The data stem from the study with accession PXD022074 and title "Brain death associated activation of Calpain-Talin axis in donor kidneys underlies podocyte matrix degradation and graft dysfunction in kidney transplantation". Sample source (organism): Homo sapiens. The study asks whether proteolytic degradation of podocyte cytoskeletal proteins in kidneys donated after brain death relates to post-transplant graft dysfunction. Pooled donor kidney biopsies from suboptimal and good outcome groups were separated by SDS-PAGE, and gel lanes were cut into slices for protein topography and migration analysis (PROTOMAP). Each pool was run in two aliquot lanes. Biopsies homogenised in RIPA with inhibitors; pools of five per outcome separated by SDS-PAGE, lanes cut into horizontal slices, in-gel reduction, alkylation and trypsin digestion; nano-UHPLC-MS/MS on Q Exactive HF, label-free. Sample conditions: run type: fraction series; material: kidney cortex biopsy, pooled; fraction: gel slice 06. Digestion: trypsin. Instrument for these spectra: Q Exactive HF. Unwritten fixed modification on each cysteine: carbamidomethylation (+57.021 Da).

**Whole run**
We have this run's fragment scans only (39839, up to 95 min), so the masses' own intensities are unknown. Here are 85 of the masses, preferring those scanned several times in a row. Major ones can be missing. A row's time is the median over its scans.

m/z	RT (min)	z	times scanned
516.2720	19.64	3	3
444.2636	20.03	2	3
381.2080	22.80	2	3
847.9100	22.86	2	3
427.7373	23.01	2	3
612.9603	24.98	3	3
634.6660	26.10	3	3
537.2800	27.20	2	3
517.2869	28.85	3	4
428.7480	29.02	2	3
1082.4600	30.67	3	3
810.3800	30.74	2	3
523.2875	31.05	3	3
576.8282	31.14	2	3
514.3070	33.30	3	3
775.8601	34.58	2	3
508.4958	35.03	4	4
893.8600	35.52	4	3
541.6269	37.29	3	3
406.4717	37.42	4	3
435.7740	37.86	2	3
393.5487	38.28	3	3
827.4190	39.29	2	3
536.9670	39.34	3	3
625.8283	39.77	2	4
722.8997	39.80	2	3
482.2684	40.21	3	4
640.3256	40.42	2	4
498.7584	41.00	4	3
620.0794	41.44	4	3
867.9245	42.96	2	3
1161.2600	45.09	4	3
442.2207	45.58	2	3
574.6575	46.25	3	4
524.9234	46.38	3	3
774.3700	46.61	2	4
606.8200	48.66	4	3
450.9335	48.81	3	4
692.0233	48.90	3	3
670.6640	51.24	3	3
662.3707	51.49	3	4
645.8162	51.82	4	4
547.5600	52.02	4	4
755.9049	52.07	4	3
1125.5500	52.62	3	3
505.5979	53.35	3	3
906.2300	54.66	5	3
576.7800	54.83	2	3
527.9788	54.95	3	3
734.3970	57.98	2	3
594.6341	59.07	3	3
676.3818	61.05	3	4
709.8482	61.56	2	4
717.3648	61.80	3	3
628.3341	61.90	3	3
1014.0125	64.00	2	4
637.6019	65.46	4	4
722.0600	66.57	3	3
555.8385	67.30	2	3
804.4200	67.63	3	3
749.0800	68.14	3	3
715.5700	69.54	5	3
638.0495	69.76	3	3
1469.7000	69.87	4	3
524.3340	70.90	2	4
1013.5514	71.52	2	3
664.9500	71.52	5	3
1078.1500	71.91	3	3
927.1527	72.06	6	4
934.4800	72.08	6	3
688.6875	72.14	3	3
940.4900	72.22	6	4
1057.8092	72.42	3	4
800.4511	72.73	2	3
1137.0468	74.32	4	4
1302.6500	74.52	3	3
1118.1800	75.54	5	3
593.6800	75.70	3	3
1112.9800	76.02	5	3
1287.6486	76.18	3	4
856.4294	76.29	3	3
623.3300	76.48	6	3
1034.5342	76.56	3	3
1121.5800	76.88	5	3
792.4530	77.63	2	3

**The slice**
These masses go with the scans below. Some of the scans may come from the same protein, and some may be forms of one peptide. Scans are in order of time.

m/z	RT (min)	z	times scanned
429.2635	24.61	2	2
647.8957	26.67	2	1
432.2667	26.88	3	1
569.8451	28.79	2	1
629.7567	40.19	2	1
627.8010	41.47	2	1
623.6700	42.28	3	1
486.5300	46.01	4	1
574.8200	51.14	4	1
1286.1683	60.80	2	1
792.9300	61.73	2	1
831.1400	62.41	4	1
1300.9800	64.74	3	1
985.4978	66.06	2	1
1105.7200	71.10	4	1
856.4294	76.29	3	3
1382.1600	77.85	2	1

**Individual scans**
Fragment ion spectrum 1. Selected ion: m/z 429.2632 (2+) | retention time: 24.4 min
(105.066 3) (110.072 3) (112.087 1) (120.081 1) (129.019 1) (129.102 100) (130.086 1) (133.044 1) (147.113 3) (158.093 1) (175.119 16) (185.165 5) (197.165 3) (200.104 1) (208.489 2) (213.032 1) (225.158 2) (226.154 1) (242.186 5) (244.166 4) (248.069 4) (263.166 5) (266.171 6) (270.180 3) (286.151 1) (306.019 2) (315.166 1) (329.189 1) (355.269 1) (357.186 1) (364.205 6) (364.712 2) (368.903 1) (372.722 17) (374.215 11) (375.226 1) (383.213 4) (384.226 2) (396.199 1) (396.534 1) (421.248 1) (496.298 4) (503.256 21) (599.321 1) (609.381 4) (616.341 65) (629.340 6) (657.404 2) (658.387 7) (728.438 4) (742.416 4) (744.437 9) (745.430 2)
Sequence: IKLEAQR
ID confidence: 0.85
Alternative assignments: another sequence or form (confidence 0.15)
Peak labels:
175.119 y1
374.215 y3
503.256 y4
616.341 y5
744.437 y6
372.722 y6 2+
242.186 b2
355.269 b3
158.093 y1-NH3
286.151 y2-NH3
357.186 y3-NH3
599.321 y5-NH3
364.205 y6-NH3 2+
225.158 b2-NH3
200.104 AQ internal
112.087 imm R-NH3

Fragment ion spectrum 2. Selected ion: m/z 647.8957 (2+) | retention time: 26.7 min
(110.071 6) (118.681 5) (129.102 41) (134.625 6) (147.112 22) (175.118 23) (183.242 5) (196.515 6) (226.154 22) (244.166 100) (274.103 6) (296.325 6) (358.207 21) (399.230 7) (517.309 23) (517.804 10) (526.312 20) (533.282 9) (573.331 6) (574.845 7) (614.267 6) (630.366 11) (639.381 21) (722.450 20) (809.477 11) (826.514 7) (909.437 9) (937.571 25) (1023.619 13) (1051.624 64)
Sequence: RLEPIISKNPK
ID confidence: 0.99
Peak labels:
147.112 y1
244.166 y2
358.207 y3
573.331 y5
399.230 b3
722.450 b6
809.477 b7
937.571 b8
1051.624 b9
526.312 b9 2+
574.845 b10 2+
129.102 y1-H2O
226.154 y2-H2O
517.309 b9-H2O 2+
517.804 b9-NH3 2+
1023.619 a9
639.381 parent-NH3 2+

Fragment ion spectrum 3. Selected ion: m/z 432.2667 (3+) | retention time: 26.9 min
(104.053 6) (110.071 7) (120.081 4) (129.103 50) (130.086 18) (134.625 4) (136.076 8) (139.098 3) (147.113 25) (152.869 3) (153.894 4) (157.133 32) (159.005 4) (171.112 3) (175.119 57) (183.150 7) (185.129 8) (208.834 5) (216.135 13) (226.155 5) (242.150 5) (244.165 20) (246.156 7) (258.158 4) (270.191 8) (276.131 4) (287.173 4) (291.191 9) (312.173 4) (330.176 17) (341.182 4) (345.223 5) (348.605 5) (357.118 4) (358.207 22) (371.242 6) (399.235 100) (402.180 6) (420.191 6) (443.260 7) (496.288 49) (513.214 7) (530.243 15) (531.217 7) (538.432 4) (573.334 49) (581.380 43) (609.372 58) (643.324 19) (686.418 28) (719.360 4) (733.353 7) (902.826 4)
The same neutral mass as scan 2, in a different charge state and at about the same time. Recurring here: that scan's b3, y1, y2, y3 and y5.
Sequence: RLEPIISKNPK
ID confidence: 0.99
Peak labels:
147.113 y1
244.165 y2
358.207 y3
573.334 y5
287.173 y5 2+
686.418 y6
270.191 b2
399.235 b3
496.288 b4
609.372 b5
129.103 y1-H2O
130.086 y1-NH3
226.155 y2-H2O
341.182 y3-NH3
371.242 a3
581.380 a5
216.135 SK internal
330.176 SKN internal
443.260 ISKN internal

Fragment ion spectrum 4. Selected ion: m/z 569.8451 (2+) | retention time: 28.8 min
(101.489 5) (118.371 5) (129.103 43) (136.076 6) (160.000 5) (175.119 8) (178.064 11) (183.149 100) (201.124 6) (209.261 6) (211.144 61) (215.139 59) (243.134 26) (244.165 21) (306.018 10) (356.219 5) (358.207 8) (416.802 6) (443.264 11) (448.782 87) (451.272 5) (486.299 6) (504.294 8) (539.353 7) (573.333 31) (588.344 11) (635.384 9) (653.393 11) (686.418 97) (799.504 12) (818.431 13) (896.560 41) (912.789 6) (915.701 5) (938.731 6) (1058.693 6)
Relative to scan 2, the neutral mass is about 156.10 Da lighter. Recurring here: scan 2's y2, y3 and y5. Moved by the same mass: that scan's b3 to 243.134 (b2 here).
Sequence: LEPIISKNPK
ID confidence: 0.99
Peak labels:
244.165 y2
358.207 y3
486.299 y4
573.333 y5
686.418 y6
799.504 y7
896.560 y8
448.782 y8 2+
243.134 b2
129.103 y1-H2O
504.294 y9-H2O 2+
215.139 a2
183.149 PI-CO internal
201.124 IS internal
211.144 PI internal
443.264 ISKN internal
539.353 PIISK internal
653.393 PIISKN internal

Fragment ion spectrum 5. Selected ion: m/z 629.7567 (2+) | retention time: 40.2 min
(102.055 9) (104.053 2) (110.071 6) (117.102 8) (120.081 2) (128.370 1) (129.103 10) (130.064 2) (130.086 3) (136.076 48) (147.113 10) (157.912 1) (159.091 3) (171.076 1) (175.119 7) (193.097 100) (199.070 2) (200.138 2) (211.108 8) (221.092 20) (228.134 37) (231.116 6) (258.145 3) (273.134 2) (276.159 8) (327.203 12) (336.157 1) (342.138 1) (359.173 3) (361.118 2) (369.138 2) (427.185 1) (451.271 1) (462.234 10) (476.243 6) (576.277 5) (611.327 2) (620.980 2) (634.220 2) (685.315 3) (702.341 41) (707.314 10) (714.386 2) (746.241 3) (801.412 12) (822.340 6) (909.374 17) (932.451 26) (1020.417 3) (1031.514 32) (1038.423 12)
Sequence: GYESDMNWEK
ID confidence: 0.99
Peak labels:
147.113 y1
462.234 y3
576.277 y4
707.314 y5
822.340 y6
909.374 y7
1038.423 y8
221.092 b2
129.103 y1-H2O
130.086 y1-NH3
258.145 y2-H2O
1020.417 y8-H2O
193.097 a2
361.118 DMN internal
102.055 imm E
104.053 imm M
136.076 imm Y
159.091 imm W
Probable co-eluting peptide: VQVMVPEAETR, charge 2, m/z 629.83; its peaks: y1 175.119, b2 228.134, b3 327.203, y4 476.243, y6 702.341, y7 801.412, y8 932.451, y9 1031.514

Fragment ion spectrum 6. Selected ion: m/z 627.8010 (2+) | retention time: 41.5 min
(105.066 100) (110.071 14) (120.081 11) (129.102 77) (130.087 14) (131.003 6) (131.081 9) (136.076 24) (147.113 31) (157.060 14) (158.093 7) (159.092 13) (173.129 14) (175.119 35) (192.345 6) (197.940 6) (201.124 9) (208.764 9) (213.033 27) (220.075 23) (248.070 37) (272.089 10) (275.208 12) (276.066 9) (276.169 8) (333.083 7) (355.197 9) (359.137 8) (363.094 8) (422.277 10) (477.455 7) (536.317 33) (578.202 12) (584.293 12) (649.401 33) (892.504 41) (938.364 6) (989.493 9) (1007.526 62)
Sequence: SCDGWLNFKK
ID confidence: 0.99
Peak labels:
147.113 y1
275.208 y2
422.277 y3
536.317 y4
649.401 y5
892.504 y7
1007.526 y8
584.293 y9 2+
248.070 b2
363.094 b3
129.102 y1-H2O
130.087 y1-NH3
220.075 a2
276.066 CD internal
276.169 FK internal
359.137 DGW internal
120.081 imm F
159.092 imm W

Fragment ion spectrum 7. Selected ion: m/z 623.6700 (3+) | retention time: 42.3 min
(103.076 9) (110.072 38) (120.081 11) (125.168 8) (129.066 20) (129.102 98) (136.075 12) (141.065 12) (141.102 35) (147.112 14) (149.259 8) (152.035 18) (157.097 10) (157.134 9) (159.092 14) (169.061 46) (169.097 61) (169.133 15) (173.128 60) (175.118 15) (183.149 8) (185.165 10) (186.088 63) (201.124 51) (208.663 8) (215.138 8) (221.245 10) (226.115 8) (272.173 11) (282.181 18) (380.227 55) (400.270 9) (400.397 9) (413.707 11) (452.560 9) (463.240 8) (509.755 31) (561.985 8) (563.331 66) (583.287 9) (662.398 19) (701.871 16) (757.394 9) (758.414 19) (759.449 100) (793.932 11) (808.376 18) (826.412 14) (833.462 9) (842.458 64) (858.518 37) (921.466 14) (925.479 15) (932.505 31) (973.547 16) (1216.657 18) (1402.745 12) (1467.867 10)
Sequence: GQPALWDKDVPVYKPR
ID confidence: 0.99
Peak labels:
175.118 y1
272.173 y2
400.270 y3
563.331 y4
662.398 y5
759.449 y6
380.227 y6 2+
858.518 y7
973.547 y8
1216.657 y10
1402.745 y11
701.871 y11 2+
758.414 y12 2+
793.932 y13 2+
842.458 y14 2+
186.088 b2
833.462 y14-H2O 2+
169.061 b2-NH3
141.102 PA-CO internal
169.097 PA internal
282.181 PAL internal
583.287 PALWD internal
136.075 imm Y
159.092 imm W

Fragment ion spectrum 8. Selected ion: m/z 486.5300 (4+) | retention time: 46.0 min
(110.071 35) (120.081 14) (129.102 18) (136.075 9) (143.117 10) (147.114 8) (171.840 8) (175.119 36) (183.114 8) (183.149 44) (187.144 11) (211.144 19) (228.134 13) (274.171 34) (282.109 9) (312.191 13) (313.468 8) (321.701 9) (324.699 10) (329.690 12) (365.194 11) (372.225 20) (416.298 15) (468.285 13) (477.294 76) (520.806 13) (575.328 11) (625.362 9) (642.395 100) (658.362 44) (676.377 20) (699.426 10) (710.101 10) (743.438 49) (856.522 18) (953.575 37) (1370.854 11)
Sequence: GLHGPLTLNSPLTPEKIR
ID confidence: 0.90
Peak labels:
175.119 y1
416.298 y3
642.395 y5
321.701 y5 2+
743.438 y6
372.225 y6 2+
856.522 y7
953.575 y8
477.294 y8 2+
520.806 y9 2+
365.194 b4
575.328 b6
676.377 b7
625.362 y5-NH3
468.285 y8-H2O 2+
658.362 b7-H2O
329.690 b7-H2O 2+
143.117 a2
183.149 PL-CO internal
211.144 PL internal
228.134 LN internal
312.191 PLT internal
110.071 imm H

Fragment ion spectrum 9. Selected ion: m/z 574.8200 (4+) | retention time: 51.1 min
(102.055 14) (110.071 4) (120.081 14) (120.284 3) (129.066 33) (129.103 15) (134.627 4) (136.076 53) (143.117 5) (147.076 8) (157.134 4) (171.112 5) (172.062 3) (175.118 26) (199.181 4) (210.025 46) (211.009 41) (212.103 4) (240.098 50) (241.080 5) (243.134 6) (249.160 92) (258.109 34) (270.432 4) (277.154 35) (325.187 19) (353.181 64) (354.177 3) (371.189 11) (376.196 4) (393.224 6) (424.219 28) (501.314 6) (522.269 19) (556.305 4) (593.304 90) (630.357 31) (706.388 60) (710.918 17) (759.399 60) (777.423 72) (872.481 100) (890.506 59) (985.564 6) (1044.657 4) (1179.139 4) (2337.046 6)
Sequence: no reliable match

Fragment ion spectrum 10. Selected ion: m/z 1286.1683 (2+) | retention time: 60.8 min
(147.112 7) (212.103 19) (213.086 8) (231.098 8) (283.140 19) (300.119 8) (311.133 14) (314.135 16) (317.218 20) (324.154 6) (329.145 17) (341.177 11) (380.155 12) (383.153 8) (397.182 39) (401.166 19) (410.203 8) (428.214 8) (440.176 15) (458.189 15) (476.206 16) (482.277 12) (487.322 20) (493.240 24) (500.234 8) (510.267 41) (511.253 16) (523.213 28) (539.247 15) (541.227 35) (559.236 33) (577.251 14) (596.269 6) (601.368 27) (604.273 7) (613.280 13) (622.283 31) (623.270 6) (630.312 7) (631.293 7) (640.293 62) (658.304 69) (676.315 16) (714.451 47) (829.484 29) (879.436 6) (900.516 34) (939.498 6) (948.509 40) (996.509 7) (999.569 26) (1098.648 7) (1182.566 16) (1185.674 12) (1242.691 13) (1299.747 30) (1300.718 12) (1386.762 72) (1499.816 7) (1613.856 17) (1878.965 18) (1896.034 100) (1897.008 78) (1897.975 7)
Sequence: GTSTETVPNANISGGSVVADLNGLAVK
ID confidence: 0.99
Peak labels:
147.112 y1
317.218 y3
487.322 y5
601.368 y6
714.451 y7
829.484 y8
900.516 y9
999.569 y10
1098.648 y11
1185.674 y12
1242.691 y13
1299.747 y14
1386.762 y15
1499.816 y16
1613.856 y17
1896.034 y20
948.509 y20 2+
476.206 b5
577.251 b6
676.315 b7
1878.965 y20-NH3
939.498 y20-H2O 2+
329.145 b4-H2O
458.189 b5-H2O
559.236 b6-H2O
658.304 b7-H2O
212.103 PN internal
213.086 TE-H2O internal
231.098 TE internal
283.140 PNA internal
397.182 PNAN internal
510.267 PNANI internal

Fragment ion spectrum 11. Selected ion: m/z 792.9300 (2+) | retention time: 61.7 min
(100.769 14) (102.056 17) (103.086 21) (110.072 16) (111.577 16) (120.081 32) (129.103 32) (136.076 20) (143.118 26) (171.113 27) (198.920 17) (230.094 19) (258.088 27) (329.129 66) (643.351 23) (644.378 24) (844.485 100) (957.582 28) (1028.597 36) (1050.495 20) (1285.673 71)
Sequence: GLEPCAISIEVLGAR
ID confidence: 0.90
Peak labels:
644.378 y6
844.485 y8
957.582 y9
1028.597 y10
1285.673 y12
643.351 y12 2+
171.113 b2
143.118 a2
329.129 PCA internal
102.056 imm E

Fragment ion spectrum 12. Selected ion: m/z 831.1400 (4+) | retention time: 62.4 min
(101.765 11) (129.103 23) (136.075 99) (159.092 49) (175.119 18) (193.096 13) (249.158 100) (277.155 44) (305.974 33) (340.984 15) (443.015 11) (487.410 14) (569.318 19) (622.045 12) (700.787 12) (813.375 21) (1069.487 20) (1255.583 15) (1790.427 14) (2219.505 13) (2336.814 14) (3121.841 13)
Sequence: YILEWCVLSDKAPCITDWQQEDGTVHR selected as M+2
ID confidence: 0.60
Alternative assignments: another sequence or form (confidence 0.40)
Peak labels:
175.119 y1
569.318 y5
813.375 y7
1069.487 y9
1255.583 y10
277.155 b2
249.158 a2
136.075 imm Y
159.092 imm W

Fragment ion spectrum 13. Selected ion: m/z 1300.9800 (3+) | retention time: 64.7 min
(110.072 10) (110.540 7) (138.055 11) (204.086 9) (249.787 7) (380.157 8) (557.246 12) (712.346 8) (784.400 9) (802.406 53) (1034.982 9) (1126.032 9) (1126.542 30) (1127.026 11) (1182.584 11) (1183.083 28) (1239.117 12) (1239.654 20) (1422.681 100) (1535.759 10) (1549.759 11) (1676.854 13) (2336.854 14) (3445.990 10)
Sequence: GPDQYKIPAICDMPTELHIALLPPSQNSNTLYSSK selected as M+2
ID confidence: 0.60
Alternative assignments: another sequence or form (confidence 0.40)
Peak labels:
1422.681 y13
1535.759 y14
802.406 b7
1126.032 b20 2+
1182.584 b21 2+
1239.117 b22 2+
380.157 b4-H2O
784.400 b7-H2O
110.072 imm H
1126.542 b20 2+ isotope
1183.083 b21 2+ isotope

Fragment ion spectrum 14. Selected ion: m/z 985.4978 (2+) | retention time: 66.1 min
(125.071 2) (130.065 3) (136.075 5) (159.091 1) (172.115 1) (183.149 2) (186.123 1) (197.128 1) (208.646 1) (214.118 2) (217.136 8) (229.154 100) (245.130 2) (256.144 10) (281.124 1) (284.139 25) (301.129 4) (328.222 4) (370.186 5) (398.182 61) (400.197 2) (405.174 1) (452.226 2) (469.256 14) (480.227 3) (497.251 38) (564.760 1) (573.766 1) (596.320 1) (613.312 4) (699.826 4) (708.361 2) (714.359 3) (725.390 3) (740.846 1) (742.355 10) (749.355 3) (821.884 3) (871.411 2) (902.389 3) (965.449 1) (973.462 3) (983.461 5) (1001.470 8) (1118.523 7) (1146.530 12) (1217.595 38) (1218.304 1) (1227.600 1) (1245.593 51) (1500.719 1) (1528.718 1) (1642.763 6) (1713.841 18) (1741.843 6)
Sequence: MIPRDEPGSYVPWNVPI
ID confidence: 0.99
Peak labels:
229.154 y2
328.222 y3
725.390 y6
245.130 b2
613.312 b5
742.355 b6
983.461 b9
1146.530 b10
573.766 b10 2+
1245.593 b11
1528.718 b13
1642.763 b14
821.884 b14 2+
1741.843 b15
871.411 b15 2+
965.449 b9-H2O
564.760 b10-H2O 2+
217.136 a2
714.359 a6
1118.523 a10
1217.595 a11
1500.719 a13
1713.841 a15
186.123 NV-CO internal
197.128 VP internal
214.118 NV internal
256.144 PW-CO internal
284.139 PW internal
301.129 WN internal
398.182 PWN internal
400.197 WNV internal
405.174 PGSY internal
497.251 VPWN internal
136.075 imm Y
159.091 imm W

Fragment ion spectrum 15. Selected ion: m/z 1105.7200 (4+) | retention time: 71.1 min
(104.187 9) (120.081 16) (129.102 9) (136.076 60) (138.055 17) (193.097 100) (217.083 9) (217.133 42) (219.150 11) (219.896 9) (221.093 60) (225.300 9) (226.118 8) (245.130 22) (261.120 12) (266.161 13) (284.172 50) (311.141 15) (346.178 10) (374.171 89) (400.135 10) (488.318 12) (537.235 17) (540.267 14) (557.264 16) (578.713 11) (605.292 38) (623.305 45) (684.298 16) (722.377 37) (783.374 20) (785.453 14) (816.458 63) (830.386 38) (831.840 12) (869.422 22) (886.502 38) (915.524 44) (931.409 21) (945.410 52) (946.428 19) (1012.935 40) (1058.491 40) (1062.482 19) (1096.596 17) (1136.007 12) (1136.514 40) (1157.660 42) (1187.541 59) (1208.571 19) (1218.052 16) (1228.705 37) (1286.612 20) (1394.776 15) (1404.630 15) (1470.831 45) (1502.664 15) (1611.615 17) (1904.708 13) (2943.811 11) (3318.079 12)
Sequence: GYESDMNWEKGEGQPFEYFVYGAACSEVEIDCLTGDHK selected as M+2
ID confidence: 0.75
Alternative assignments: GYESDMN(deam)WEKGEGQPFEYFVYGAACSEVEIDCLTGDHK selected as M+1 (confidence 0.10); another sequence or form (confidence 0.15)
Either deamidation, or the instrument picked a heavier isotope.
Peak labels (first sequence):
284.172 y2
557.264 y5
830.386 y7
945.410 y8
1058.491 y9
1187.541 y10
1286.612 y11
1502.664 y13
931.409 y17 2+
1012.935 y18 2+
1062.482 y19 2+
1136.007 y20 2+
221.093 b2
1611.615 b14
129.102 y1-H2O
266.161 y2-H2O
193.097 a2
374.171 PFE internal
537.235 PFEY internal
783.374 PFEYFV internal
120.081 imm F
136.076 imm Y
1136.514 y20 2+ isotope

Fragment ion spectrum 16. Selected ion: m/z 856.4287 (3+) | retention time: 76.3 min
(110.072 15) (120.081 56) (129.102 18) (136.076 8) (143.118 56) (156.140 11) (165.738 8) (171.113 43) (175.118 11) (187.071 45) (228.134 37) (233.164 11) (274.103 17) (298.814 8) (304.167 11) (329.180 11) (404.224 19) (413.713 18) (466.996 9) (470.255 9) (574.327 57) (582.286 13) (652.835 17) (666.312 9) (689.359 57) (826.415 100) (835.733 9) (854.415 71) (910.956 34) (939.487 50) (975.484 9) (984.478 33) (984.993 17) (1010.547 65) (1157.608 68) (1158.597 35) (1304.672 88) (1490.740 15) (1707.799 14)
Sequence: GLGESGVFLGCSVFFAIHDAVSAAR
ID confidence: 0.99
Peak labels:
175.118 y1
404.224 y4
574.327 y6
689.359 y7
826.415 y8
413.713 y8 2+
939.487 y9
470.255 y9 2+
1010.547 y10
1157.608 y11
1304.672 y12
652.835 y12 2+
1707.799 y16
854.415 y16 2+
910.956 y17 2+
984.478 y18 2+
171.113 b2
228.134 b3
975.484 y18-H2O 2+
582.286 b7-H2O
143.118 a2
187.071 GE internal
274.103 GES internal
304.167 GVF internal
329.180 AVSA internal
110.072 imm H
120.081 imm F

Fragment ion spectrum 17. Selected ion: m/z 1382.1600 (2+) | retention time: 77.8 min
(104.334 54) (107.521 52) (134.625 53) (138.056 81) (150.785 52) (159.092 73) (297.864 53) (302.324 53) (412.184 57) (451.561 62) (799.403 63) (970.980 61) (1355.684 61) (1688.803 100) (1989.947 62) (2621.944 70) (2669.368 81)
Sequence: GTWKDWAQTAFDESINLSAVGYFR selected as M+1
ID confidence: 0.30
Alternative assignments: GTWKDWAQ(deam)TAFDESINLSAVGYFR (confidence 0.25); another sequence or form (confidence 0.45)
Either deamidation, or the instrument picked a heavier isotope.
Peak labels (first sequence):
799.403 y7
1355.684 y12
1688.803 y15
159.092 imm W

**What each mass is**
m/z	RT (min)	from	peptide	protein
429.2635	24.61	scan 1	IKLEAQR	-
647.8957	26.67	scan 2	RLEPIISKNPK	AOX1
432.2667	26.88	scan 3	RLEPIISKNPK	AOX1
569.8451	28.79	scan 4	LEPIISKNPK	AOX1
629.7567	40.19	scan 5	GYESDMNWEK	AOX1
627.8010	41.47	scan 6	SCDGWLNFKK	ACSM2B (or a close relative)
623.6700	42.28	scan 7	GQPALWDKDVPVYKPR	CHDH
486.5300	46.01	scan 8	GLHGPLTLNSPLTPEKIR	AOX1
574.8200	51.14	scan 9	unassigned	-
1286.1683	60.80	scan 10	GTSTETVPNANISGGSVVADLNGLAVK	AOX1
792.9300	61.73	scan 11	GLEPCAISIEVLGAR	PLCG1
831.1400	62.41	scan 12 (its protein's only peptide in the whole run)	YILEWCVLSDKAPCITDWQQEDGTVHR selected as M+2 (uncertain)	IL6ST, if the peptide is right (rests on one peptide)
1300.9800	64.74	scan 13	GPDQYKIPAICDMPTELHIALLPPSQNSNTLYSSK selected as M+2 (uncertain)	AOX1, if the peptide is right
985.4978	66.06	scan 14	MIPRDEPGSYVPWNVPI	AOX1
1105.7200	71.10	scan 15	GYESDMNWEKGEGQPFEYFVYGAACSEVEIDCLTGDHK selected as M+2 (uncertain)	AOX1
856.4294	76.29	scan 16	GLGESGVFLGCSVFFAIHDAVSAAR	AOX1
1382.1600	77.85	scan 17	GTWKDWAQTAFDESINLSAVGYFR selected as M+1 (only a guess)	AOX1, if the peptide is right

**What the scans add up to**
- Scans 2, 3, 4, 5, 8, 10, 14, 15 and 16: 8 peptides of Aldehyde oxidase (AOX1, Q06278). These scans cover residues 1074-1100, 1109-1119, 1144-1181, 1267-1291, 1295-1312 and 1322-1338 of its 1338 residues. Scans 13 and 17 may belong here too.